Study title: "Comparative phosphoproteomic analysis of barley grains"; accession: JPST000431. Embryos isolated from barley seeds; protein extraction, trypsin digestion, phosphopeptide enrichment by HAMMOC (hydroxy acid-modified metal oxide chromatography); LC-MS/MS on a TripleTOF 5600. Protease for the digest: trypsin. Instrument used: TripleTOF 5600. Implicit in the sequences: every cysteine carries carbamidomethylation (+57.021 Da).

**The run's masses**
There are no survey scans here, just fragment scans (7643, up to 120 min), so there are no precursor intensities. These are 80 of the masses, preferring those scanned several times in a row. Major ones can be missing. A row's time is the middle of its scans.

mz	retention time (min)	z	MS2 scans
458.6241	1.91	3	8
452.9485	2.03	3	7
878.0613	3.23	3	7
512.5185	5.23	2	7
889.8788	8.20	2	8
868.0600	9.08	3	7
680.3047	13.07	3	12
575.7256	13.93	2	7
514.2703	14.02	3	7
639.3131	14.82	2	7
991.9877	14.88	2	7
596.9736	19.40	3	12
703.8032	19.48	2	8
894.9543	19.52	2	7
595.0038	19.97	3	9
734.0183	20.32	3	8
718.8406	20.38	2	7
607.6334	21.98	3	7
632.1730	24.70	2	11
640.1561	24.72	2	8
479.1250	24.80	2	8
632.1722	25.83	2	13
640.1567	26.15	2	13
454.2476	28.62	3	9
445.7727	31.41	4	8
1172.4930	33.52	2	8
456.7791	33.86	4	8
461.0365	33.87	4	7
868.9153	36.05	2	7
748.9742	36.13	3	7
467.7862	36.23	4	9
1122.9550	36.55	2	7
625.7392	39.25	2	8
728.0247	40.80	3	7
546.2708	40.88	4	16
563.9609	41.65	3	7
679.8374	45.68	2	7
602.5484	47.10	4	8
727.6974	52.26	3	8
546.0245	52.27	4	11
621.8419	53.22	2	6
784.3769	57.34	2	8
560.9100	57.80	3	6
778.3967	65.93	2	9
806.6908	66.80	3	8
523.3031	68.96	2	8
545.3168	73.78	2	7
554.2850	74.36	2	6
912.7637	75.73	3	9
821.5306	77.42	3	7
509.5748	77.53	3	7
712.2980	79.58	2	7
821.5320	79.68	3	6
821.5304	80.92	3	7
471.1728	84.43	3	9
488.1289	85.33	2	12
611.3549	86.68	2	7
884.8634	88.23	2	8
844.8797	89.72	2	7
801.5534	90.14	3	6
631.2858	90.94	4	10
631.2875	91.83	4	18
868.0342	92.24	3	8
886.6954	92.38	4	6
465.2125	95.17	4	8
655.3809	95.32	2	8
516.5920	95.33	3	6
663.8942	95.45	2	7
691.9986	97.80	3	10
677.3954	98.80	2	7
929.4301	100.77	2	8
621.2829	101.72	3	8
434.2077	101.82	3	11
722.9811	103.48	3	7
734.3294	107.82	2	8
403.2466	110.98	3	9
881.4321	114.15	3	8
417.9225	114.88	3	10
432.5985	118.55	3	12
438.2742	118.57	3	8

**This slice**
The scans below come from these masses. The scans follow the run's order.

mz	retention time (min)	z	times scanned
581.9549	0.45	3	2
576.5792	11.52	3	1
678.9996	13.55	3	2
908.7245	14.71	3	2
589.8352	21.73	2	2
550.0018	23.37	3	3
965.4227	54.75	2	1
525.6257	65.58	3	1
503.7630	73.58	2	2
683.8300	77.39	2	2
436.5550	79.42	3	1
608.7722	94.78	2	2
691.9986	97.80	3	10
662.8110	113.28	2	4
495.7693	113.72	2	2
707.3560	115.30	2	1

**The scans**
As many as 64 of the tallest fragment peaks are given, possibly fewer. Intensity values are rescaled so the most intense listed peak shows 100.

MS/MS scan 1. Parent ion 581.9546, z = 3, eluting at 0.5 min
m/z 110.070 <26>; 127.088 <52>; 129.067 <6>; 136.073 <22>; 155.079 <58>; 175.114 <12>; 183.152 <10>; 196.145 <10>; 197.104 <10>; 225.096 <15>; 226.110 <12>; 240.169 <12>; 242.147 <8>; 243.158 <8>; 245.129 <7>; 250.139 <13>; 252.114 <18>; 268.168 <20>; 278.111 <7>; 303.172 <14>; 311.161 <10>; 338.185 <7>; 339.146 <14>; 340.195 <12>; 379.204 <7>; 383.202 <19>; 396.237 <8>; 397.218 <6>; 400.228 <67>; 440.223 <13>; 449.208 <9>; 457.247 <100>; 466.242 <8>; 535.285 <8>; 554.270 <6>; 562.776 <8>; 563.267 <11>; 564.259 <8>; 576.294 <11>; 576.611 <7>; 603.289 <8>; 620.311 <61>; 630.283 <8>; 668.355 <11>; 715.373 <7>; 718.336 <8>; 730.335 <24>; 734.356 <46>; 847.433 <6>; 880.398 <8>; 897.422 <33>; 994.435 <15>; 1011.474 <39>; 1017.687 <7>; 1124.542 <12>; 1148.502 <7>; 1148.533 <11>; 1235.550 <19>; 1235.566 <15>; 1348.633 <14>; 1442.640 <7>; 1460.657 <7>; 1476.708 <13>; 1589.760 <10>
Peptide: GPIQISHNYNYGPAGR
Certainty: confident
Runners-up: -
Explained peaks: 110.070 -> H immonium | 127.088 -> a2 | 155.079 -> b2 | 197.104 -> SH-CO internal | 225.096 -> SH internal | 240.169 -> a3 | 242.147 -> IQ internal | 268.168 -> b3 | 278.111 -> NY internal | 303.172 -> y3 | 379.204 -> b4-NH3 | 383.202 -> y4-NH3 | 400.228 -> y4 | 440.223 -> y5-NH3 | 449.208 -> y8 2+ | 457.247 -> y5 | 466.242 -> QISH internal | 554.270 -> b10-NH3 2+ | 562.776 -> b10 2+ | 603.289 -> y6-NH3 | 620.311 -> y6 | 730.335 -> y13-NH3 2+ | 734.356 -> y7 | 847.433 -> b8 | 880.398 -> y8-NH3 | 897.422 -> y8 | 994.435 -> y9-NH3 | 1011.474 -> y9 | 1124.542 -> b10 | 1148.533 -> y10 | 1235.550 -> y11 | 1348.633 -> y12 | 1476.708 -> y13 | 1589.760 -> y14

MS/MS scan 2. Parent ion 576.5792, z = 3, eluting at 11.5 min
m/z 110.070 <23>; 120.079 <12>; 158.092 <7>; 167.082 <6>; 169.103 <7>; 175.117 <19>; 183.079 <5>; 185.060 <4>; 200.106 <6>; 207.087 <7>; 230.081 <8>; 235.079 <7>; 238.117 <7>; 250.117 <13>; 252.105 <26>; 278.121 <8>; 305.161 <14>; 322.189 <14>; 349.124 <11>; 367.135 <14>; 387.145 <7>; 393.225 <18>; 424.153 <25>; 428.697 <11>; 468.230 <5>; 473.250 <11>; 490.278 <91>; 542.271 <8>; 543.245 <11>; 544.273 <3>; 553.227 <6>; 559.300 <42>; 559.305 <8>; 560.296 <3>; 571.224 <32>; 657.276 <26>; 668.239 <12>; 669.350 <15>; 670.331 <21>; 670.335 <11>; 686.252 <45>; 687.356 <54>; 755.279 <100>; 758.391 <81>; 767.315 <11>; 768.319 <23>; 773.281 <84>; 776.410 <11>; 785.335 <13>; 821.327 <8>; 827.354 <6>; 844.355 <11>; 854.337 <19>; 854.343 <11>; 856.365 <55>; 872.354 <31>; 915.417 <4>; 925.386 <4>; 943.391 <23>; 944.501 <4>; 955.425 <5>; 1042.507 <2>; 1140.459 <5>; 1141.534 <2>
Peptide: HNDGFDSVAQS(ph)PAFR
Certainty: confident
Runners-up: -
Explained peaks: 110.070 -> H immonium | 120.079 -> F immonium | 158.092 -> y1-NH3 | 175.117 -> y1 | 235.079 -> b2-NH3 | 252.105 -> b2 | 305.161 -> y2-NH3 | 322.189 -> y2 | 349.124 -> b3-H2O | 367.135 -> b3 | 387.145 -> b7 2+ | 393.225 -> y3 | 424.153 -> b4 | 428.697 -> y7 2+ | 473.250 -> y4-NH3 | 490.278 -> y4 | 559.300 -> y5-H3PO4 | 571.224 -> b5 | 657.276 -> y5 | 668.239 -> b6-H2O | 686.252 -> b6 | 687.356 -> y6-H3PO4 | 755.279 -> b7-H2O | 758.391 -> y7-H3PO4 | 767.315 -> y6-H2O | 768.319 -> y6-NH3 | 773.281 -> b7 | 785.335 -> y6 | 844.355 -> a8 | 854.343 -> b8-H2O | 856.365 -> y7 | 872.354 -> b8 | 925.386 -> b9-H2O | 943.391 -> b9 | 944.501 -> y9-H3PO4 | 955.425 -> y8 | 1140.459 -> b11-H3PO4

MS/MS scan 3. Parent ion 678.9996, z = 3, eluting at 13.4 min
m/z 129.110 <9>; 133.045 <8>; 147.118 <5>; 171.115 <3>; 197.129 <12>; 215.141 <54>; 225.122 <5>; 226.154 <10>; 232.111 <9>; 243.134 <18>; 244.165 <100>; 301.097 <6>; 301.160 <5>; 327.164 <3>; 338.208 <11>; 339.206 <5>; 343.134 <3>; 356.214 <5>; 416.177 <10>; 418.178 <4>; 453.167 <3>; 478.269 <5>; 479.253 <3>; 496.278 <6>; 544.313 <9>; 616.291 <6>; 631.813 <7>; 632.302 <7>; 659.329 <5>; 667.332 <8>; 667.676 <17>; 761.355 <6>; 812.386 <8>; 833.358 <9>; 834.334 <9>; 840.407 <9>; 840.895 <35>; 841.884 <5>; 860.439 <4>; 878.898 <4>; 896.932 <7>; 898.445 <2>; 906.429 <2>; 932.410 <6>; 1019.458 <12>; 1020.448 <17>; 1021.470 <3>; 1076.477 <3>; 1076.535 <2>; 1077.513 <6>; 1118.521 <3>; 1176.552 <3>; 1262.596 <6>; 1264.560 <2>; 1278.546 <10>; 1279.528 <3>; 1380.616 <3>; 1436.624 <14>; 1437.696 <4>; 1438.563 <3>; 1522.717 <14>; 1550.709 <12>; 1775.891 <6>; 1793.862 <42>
Peptide: EILGTCVSVGCTVDGKDPK
Certainty: probable
Runners-up: -
Explained peaks: 215.141 -> a2 | 225.122 -> b2-H2O | 226.154 -> y2-H2O | 243.134 -> b2 | 244.165 -> y2 | 338.208 -> b3-H2O | 356.214 -> b3 | 416.177 -> DGKD internal | 418.178 -> GTCV internal | 496.278 -> b5-H2O | 544.313 -> y5 | 631.813 -> y12 2+ | 659.329 -> y6 | 761.355 -> y14 2+ | 840.407 -> y16 2+ | 896.932 -> y17 2+ | 1176.552 -> b11 | 1262.596 -> y12

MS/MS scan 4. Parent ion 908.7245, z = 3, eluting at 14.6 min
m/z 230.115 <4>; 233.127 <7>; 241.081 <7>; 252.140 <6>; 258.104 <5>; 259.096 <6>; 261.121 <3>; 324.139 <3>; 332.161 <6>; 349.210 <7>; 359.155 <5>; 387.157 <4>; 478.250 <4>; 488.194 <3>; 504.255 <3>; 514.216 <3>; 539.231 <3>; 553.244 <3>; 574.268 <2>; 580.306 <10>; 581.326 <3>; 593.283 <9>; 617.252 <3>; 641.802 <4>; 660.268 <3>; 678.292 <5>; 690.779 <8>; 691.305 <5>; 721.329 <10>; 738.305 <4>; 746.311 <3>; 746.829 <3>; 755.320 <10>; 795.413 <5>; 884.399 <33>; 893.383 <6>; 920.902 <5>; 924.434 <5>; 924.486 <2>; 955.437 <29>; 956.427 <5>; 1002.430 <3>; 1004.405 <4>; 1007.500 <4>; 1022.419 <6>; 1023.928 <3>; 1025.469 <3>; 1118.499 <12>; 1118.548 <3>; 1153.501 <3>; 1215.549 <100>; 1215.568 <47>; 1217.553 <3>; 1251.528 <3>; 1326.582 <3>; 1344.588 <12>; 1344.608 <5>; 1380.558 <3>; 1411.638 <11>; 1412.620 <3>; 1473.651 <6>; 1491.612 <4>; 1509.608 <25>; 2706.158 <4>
Peptide: T(ph)PASLQSQETQEEPYAYQDETTK
Certainty: likely
Runners-up: TPAS(ph)LQSQETQEEPYAYQDETTK, unlikely
These differ only in where the modification sits.
Explained peaks under the best match: 230.115 -> TQ internal | 233.127 -> PY-CO internal | 261.121 -> PY internal | 332.161 -> PYA internal | 349.210 -> y3 | 359.155 -> QET internal | 478.250 -> y4 | 580.306 -> b6-H3PO4 | 593.283 -> y5 | 660.268 -> b6-H2O | 678.292 -> b6 | 721.329 -> y6 | 738.305 -> PYAYQD internal | 795.413 -> b8-H3PO4 | 884.399 -> y7 | 893.383 -> b8 | 924.434 -> b9-H3PO4 | 955.437 -> y8 | 1004.405 -> b9-H2O | 1022.419 -> b9 | 1023.928 -> y17 2+ | 1118.499 -> y9 | 1215.549 -> y10 | 1251.528 -> b11 | 1326.582 -> y11-H2O | 1344.588 -> y11 | 1380.558 -> b12 | 1411.638 -> b13-H3PO4 | 1473.651 -> y12 | 1491.612 -> b13-H2O | 1509.608 -> b13

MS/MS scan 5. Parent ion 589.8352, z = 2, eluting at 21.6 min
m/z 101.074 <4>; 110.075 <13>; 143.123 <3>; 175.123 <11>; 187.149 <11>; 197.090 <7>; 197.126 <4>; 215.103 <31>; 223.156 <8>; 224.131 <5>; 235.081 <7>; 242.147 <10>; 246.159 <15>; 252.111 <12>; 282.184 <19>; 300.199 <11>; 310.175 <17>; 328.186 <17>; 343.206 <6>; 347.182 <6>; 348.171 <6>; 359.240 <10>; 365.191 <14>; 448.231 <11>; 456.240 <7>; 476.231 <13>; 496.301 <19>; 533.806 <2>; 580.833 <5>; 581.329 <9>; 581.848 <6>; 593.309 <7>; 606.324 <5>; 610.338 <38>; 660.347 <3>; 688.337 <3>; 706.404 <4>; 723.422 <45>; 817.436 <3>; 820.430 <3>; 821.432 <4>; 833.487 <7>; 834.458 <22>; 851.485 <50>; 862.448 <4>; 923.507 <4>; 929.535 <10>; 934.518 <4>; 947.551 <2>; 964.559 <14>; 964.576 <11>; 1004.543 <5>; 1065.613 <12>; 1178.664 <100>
Peptide: (ac)-ATLQLNHIAR
Certainty: confident
Runners-up: -
Explained peaks: 197.090 -> b2-H2O | 215.103 -> b2 | 246.159 -> y2 | 252.111 -> NH internal | 310.175 -> b3-H2O | 328.186 -> b3 | 359.240 -> y3 | 365.191 -> LNH internal | 456.240 -> b4 | 496.301 -> y4 | 580.833 -> precursor-H2O 2+ | 581.329 -> precursor-NH3 2+ | 593.309 -> y5-NH3 | 610.338 -> y5 | 706.404 -> y6-NH3 | 723.422 -> y6 | 820.430 -> b7 | 834.458 -> y7-NH3 | 851.485 -> y7 | 947.551 -> y8-NH3 | 964.576 -> y8 | 1004.543 -> b9 | 1065.613 -> y9 | 1178.664 -> precursor

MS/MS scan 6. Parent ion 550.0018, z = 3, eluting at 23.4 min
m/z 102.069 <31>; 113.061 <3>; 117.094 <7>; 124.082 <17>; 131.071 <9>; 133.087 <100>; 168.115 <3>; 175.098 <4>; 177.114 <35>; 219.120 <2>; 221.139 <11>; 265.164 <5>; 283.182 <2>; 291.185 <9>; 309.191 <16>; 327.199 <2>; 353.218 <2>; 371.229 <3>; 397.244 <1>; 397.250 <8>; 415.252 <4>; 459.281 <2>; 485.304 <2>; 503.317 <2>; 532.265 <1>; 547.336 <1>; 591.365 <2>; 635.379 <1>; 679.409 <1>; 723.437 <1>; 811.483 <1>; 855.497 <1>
Peptide: not identified

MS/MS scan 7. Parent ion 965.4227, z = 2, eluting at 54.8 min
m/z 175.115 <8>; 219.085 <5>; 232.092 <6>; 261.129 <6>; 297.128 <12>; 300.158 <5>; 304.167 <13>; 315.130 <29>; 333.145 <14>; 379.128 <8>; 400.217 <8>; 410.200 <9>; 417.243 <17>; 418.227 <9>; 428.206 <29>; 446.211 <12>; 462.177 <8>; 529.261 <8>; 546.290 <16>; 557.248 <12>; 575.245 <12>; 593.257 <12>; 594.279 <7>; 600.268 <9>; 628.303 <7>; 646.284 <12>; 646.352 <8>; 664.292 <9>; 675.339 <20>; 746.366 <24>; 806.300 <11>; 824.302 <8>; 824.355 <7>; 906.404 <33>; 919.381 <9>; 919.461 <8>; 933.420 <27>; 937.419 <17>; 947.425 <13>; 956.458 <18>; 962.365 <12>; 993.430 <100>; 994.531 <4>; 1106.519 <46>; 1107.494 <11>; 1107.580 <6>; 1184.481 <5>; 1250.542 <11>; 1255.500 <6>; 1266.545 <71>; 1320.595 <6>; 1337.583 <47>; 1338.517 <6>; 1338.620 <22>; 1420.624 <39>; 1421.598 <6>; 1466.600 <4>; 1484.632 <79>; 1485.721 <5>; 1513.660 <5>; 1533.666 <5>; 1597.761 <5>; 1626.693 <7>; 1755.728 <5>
Peptide: SGSTIM(ox)ACISCAEELER
Certainty: confident
Runners-up: -
Explained peaks: 175.115 -> y1 | 232.092 -> b3 | 261.129 -> IM(ox) internal | 304.167 -> y2 | 315.130 -> b4-H2O | 333.145 -> b4 | 400.217 -> y3-NH3 | 417.243 -> y3 | 428.206 -> b5-H2O | 529.261 -> y4-NH3 | 546.290 -> y4 | 575.245 -> b6-H2O | 593.257 -> b6 | 646.284 -> b7-H2O | 664.292 -> b7 | 675.339 -> y5 | 746.366 -> y6 | 906.404 -> y7 | 933.420 -> precursor-CH4SO 2+ | 937.419 -> b9 | 993.430 -> y8 | 1106.519 -> y9 | 1184.481 -> b11 | 1255.500 -> b12 | 1266.545 -> y10 | 1337.583 -> y11 | 1420.624 -> y12-CH4SO | 1466.600 -> y12-H2O | 1484.632 -> y12 | 1626.693 -> b15 | 1755.728 -> b16

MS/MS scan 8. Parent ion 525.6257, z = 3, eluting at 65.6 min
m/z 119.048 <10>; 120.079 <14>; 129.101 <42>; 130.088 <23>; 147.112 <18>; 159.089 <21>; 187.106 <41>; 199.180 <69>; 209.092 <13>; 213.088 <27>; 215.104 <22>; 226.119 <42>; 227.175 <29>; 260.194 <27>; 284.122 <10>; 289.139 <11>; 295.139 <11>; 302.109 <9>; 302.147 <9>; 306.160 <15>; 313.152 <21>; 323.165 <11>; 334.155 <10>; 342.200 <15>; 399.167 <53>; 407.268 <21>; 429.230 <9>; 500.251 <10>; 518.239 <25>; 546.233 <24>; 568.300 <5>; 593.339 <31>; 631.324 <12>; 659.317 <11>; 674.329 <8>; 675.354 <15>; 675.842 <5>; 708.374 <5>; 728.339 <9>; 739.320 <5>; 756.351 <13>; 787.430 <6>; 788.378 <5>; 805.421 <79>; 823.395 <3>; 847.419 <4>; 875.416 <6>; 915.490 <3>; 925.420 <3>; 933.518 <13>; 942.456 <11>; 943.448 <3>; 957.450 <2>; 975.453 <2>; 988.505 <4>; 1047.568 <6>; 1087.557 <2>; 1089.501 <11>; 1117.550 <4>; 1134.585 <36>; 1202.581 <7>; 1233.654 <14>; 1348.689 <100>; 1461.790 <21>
Peptide: LIDVSNKPDWFLK
Certainty: confident
Runners-up: -
Explained peaks: 120.079 -> F immonium | 129.101 -> y1-H2O | 130.088 -> y1-NH3 | 147.112 -> y1 | 159.089 -> W immonium | 187.106 -> VS internal | 199.180 -> a2 | 213.088 -> PD internal | 215.104 -> DV internal | 227.175 -> b2 | 260.194 -> y2 | 306.160 -> WF-CO internal | 334.155 -> WF internal | 342.200 -> b3 | 399.167 -> PDW internal | 407.268 -> y3 | 546.233 -> PDWF internal | 593.339 -> y4 | 659.317 -> PDWFL internal | 708.374 -> y5 | 805.421 -> y6 | 915.490 -> y7-H2O | 933.518 -> y7 | 1047.568 -> y8 | 1117.550 -> y9-NH3 | 1134.585 -> y9 | 1233.654 -> y10 | 1348.689 -> y11 | 1461.790 -> y12

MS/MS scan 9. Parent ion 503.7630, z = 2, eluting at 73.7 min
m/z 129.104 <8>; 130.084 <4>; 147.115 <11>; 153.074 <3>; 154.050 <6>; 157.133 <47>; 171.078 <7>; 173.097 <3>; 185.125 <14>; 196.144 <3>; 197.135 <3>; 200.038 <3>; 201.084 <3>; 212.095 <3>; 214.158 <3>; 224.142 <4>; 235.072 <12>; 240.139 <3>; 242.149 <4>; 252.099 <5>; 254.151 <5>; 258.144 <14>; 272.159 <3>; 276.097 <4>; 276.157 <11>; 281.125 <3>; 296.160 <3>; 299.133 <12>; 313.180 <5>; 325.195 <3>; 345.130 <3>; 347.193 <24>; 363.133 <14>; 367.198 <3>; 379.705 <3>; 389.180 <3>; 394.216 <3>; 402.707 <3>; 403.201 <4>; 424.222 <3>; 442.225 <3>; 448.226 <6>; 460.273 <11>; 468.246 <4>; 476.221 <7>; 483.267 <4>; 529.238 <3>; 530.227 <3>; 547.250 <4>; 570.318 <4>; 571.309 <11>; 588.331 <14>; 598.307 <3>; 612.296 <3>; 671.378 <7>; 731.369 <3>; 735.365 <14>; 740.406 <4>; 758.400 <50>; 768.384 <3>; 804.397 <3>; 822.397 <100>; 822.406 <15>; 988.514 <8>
Peptide: ALSM(ox)QLAEK
Certainty: confident
Runners-up: -
Explained peaks: 130.084 -> y1-NH3 | 147.115 -> y1 | 157.133 -> a2 | 185.125 -> b2 | 201.084 -> AE internal | 235.072 -> SM(ox) internal | 242.149 -> QL internal | 254.151 -> b3-H2O | 258.144 -> y2-H2O | 272.159 -> b3 | 276.097 -> M(ox)Q internal | 276.157 -> y2 | 347.193 -> y3 | 363.133 -> SM(ox)Q internal | 389.180 -> M(ox)QL internal | 442.225 -> QLAE internal | 460.273 -> y4 | 468.246 -> y8 2+ | 529.238 -> b5-H2O | 530.227 -> b5-NH3 | 547.250 -> b5 | 570.318 -> y5-H2O | 571.309 -> y5-NH3 | 588.331 -> y5 | 731.369 -> b7 | 735.365 -> y6 | 758.400 -> y7-CH4SO | 804.397 -> y7-H2O | 822.406 -> y7

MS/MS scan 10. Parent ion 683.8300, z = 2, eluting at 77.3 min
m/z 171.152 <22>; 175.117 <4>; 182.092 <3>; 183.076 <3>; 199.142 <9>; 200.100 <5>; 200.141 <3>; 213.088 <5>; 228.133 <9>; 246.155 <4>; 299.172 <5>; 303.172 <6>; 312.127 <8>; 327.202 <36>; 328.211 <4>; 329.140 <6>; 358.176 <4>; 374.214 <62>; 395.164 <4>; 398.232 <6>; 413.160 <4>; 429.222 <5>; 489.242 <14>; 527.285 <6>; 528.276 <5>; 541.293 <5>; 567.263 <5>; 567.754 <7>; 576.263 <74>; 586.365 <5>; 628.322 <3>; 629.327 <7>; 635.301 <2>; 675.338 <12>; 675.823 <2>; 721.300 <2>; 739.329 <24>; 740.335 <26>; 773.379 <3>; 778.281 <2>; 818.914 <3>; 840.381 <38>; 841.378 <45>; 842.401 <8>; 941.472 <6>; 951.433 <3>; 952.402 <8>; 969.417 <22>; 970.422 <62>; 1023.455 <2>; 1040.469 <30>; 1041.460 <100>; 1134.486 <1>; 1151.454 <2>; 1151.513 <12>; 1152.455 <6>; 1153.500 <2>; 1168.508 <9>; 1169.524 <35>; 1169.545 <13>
Peptide: VVQAETYSDAGAR
Certainty: confident
Runners-up: -
Explained peaks: 171.152 -> a2 | 175.117 -> y1 | 199.142 -> b2 | 200.100 -> QA internal | 228.133 -> VQ internal | 246.155 -> y2 | 303.172 -> y3 | 327.202 -> b3 | 329.140 -> QAE internal | 374.214 -> y4 | 398.232 -> b4 | 489.242 -> y5 | 527.285 -> b5 | 576.263 -> y6 | 628.322 -> b6 | 739.329 -> y7 | 773.379 -> b7-H2O | 840.381 -> y8 | 951.433 -> y9-H2O | 952.402 -> y9-NH3 | 969.417 -> y9 | 1023.455 -> y10-NH3 | 1040.469 -> y10 | 1151.513 -> y11-NH3 | 1168.508 -> y11

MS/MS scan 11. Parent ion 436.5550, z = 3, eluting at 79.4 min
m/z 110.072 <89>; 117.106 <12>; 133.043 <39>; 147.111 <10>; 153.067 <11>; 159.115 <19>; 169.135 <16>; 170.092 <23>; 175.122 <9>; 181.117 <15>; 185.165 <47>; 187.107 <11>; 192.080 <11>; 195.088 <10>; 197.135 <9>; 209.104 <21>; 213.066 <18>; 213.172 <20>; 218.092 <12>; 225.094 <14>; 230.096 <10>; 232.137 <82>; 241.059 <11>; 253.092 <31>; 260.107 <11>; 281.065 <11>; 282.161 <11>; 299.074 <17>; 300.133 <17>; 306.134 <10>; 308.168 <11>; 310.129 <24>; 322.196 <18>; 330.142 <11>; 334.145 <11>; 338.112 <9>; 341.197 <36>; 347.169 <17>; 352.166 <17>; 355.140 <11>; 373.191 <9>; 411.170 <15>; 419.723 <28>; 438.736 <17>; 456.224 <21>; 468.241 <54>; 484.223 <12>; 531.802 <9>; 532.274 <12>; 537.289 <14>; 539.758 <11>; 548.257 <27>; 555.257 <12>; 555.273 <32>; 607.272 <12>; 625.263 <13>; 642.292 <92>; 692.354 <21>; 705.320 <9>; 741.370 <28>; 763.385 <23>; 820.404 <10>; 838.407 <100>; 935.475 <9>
Peptide: LVCPPVSAHDGR
Certainty: confident
Runners-up: -
Explained peaks: 110.072 -> H immonium | 133.043 -> C(cam) immonium | 159.115 -> VS-CO internal | 175.122 -> y1 | 185.165 -> a2 | 187.107 -> VS internal | 209.104 -> AH internal | 232.137 -> y2 | 253.092 -> HD internal | 260.107 -> VC internal | 330.142 -> y3-NH3 | 347.169 -> y3 | 373.191 -> b3 | 468.241 -> y9 2+ | 484.223 -> y4 | 548.257 -> y10 2+ | 555.257 -> y5 | 625.263 -> y6-NH3 | 642.292 -> y6 | 741.370 -> y7 | 820.404 -> y8-H2O | 838.407 -> y8 | 935.475 -> y9

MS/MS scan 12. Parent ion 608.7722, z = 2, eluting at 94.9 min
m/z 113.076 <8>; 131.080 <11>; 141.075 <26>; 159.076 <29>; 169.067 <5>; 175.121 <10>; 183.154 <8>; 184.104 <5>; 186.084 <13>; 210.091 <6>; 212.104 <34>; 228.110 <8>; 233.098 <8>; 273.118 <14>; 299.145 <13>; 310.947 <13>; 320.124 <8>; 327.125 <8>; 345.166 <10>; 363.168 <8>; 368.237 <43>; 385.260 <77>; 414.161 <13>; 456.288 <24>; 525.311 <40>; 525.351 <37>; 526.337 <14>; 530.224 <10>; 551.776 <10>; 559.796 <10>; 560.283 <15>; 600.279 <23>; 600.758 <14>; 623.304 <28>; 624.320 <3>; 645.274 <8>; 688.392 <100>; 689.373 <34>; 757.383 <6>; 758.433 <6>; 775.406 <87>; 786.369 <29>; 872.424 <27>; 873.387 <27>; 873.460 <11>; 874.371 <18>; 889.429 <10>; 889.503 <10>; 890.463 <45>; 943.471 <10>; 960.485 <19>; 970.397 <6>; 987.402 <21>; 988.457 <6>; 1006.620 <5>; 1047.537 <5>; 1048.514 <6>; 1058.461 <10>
Peptide: ASANSYS(ph)APIR
Certainty: confident
Runners-up: -
Explained peaks: 131.080 -> a2 | 159.076 -> b2 | 175.121 -> y1 | 212.104 -> b3-H2O | 273.118 -> SAN internal | 327.125 -> b4-NH3 | 385.260 -> y3 | 414.161 -> b5-NH3 | 456.288 -> y4 | 525.311 -> y5-H3PO4 | 775.406 -> y7-H3PO4 | 786.369 -> y6 | 873.387 -> y7 | 960.485 -> y9-H3PO4 | 970.397 -> y8-NH3 | 1047.537 -> y10-H3PO4 | 1058.461 -> y9

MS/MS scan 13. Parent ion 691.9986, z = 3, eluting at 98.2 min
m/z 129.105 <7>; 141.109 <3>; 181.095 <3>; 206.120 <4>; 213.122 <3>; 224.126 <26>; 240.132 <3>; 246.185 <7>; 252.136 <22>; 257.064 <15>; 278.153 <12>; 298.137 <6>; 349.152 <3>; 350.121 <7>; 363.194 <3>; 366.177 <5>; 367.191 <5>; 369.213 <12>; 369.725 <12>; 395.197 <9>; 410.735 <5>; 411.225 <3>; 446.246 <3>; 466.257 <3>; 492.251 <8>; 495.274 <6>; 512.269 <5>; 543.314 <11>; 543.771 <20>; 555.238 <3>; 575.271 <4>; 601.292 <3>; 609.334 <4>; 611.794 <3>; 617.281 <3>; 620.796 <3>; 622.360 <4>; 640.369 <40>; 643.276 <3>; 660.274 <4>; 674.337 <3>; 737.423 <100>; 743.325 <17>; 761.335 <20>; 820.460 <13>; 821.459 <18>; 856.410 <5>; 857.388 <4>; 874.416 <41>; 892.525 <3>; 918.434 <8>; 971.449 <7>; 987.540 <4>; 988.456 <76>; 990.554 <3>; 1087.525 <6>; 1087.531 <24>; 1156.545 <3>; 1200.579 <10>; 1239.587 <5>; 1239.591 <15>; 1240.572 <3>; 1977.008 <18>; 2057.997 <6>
Peptide: KEEADSTINPAT(ph)PPPAEVK
Certainty: confident
Runners-up: -
Explained peaks: 240.132 -> b2-H2O | 246.185 -> y2 | 369.213 -> y7 2+ | 410.735 -> y8-H3PO4 2+ | 446.246 -> y9-H3PO4 2+ | 543.314 -> y5 | 543.771 -> y10 2+ | 555.238 -> b5-H2O | 622.360 -> y6-H2O | 640.369 -> y6 | 660.274 -> b6 | 737.423 -> y7 | 743.325 -> b7-H2O | 761.335 -> b7 | 820.460 -> y8-H3PO4 | 856.410 -> b8-H2O | 857.388 -> b8-NH3 | 874.416 -> b8 | 918.434 -> y8 | 971.449 -> b9-NH3 | 988.456 -> b9 | 1156.545 -> b11 | 1200.579 -> y11 | 1239.587 -> b12-H3PO4

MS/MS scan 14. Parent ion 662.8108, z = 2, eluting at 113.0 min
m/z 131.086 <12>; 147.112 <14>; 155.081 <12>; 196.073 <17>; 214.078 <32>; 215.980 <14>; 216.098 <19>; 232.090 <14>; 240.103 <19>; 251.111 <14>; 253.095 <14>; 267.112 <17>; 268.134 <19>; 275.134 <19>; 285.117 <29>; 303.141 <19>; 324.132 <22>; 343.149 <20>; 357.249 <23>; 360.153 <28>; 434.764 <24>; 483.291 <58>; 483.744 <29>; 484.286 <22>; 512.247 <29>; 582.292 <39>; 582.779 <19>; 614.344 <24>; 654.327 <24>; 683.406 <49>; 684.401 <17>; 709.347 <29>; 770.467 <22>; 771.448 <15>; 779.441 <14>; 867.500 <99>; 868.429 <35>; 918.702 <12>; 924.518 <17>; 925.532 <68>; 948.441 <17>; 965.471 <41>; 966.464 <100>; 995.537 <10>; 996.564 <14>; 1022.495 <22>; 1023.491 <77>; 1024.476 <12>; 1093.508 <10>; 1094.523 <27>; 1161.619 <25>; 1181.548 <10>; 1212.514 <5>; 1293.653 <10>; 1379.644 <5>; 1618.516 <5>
Peptide: GSSAGPSSLGS(ph)PLK
Certainty: confident
Runners-up: -
Explained peaks: 147.112 -> y1 | 214.078 -> b3-H2O | 216.098 -> SAG internal | 232.090 -> b3 | 285.117 -> b4-H2O | 357.249 -> y3 | 360.153 -> b5 | 483.291 -> y5-H3PO4 | 683.406 -> y7-H3PO4 | 867.500 -> y9-H3PO4 | 868.429 -> y8 | 924.518 -> y10-H3PO4 | 948.441 -> y9-NH3 | 965.471 -> y9 | 995.537 -> y11-H3PO4 | 1022.495 -> y10 | 1093.508 -> y11

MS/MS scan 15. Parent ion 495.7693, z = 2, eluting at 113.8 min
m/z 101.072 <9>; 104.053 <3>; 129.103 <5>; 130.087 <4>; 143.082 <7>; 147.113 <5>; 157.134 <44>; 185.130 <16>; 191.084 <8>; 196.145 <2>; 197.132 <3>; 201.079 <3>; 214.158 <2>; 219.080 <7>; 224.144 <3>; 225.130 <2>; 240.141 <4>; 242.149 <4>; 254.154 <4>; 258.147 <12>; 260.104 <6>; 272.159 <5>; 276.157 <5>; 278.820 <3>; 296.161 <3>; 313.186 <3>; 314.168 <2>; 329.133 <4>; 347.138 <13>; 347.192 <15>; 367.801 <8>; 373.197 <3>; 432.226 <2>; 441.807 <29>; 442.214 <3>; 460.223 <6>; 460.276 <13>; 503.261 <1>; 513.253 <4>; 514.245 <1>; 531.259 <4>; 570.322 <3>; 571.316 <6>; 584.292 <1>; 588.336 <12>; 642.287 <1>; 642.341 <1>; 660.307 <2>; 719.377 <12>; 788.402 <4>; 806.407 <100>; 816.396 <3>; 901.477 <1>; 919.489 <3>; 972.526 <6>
Relative to scan 9, the neutral mass is about 15.99 Da lighter. The peaks in common include that scan's b2, b3, y1, y2, y3, y4 and y5. Moved by the same mass: scan 9's b5 to 531.259, y6 to 719.377, y7 to 806.407.
Peptide: ALSMQLAEK
Certainty: confident
Runners-up: -
Explained peaks: 101.072 -> Q immonium | 104.053 -> M immonium | 129.103 -> y1-H2O | 130.087 -> y1-NH3 | 147.113 -> y1 | 157.134 -> a2 | 185.130 -> b2 | 191.084 -> SM-CO internal | 219.080 -> SM internal | 242.149 -> QL internal | 254.154 -> b3-H2O | 258.147 -> y2-H2O | 260.104 -> MQ internal | 272.159 -> b3 | 276.157 -> y2 | 296.161 -> LAE-H2O internal | 313.186 -> QLA internal | 314.168 -> LAE internal | 347.138 -> SMQ internal | 347.192 -> y3 | 460.223 -> LSMQ internal | 460.276 -> y4 | 503.261 -> a5 | 513.253 -> b5-H2O | 531.259 -> b5 | 570.322 -> y5-H2O | 588.336 -> y5 | 719.377 -> y6 | 788.402 -> y7-H2O | 806.407 -> y7 | 901.477 -> y8-H2O | 919.489 -> y8

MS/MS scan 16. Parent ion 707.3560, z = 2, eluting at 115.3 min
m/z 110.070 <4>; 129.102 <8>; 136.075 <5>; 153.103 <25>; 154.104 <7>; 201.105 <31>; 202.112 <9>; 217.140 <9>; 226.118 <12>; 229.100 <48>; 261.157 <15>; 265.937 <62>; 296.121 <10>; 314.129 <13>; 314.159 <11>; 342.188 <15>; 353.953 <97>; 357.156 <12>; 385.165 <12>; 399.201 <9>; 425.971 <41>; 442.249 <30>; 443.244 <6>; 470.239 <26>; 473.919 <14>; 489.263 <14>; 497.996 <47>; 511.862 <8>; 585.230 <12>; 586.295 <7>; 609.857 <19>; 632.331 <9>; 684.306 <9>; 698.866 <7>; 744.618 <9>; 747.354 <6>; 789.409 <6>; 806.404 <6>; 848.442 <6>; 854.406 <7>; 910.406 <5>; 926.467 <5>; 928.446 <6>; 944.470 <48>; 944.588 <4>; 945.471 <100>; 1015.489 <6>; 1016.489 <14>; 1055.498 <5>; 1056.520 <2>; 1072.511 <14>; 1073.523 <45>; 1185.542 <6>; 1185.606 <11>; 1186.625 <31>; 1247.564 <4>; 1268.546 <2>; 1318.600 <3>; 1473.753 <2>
Peptide: PMLGAPTDAAEVNK
Certainty: confident
Runners-up: -
Explained peaks: 129.102 -> y1-H2O | 201.105 -> a2 | 226.118 -> GAP internal | 229.100 -> b2 | 261.157 -> y2 | 342.188 -> b3 | 399.201 -> b4 | 442.249 -> a5 | 470.239 -> b5 | 489.263 -> y4 | 854.406 -> b9 | 926.467 -> y9-H2O | 944.470 -> y9 | 1015.489 -> y10 | 1055.498 -> y11-NH3 | 1072.511 -> y11 | 1185.606 -> y12

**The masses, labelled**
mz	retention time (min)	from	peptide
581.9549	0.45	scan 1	GPIQISHNYNYGPAGR
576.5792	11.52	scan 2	HNDGFDSVAQS(ph)PAFR
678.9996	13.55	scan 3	EILGTCVSVGCTVDGKDPK
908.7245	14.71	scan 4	T(ph)PASLQSQETQEEPYAYQDETTK (site uncertain)
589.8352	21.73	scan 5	(ac)-ATLQLNHIAR
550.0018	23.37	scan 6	likely a PEG-type polymer or detergent, in a series with steps of C2H4O
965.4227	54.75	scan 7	SGSTIM(ox)ACISCAEELER
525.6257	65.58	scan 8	LIDVSNKPDWFLK
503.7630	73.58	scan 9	ALSM(ox)QLAEK
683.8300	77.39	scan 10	VVQAETYSDAGAR
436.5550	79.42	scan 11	LVCPPVSAHDGR
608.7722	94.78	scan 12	ASANSYS(ph)APIR
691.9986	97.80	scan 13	KEEADSTINPAT(ph)PPPAEVK
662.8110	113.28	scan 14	GSSAGPSSLGS(ph)PLK
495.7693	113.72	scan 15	ALSMQLAEK
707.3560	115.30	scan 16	PMLGAPTDAAEVNK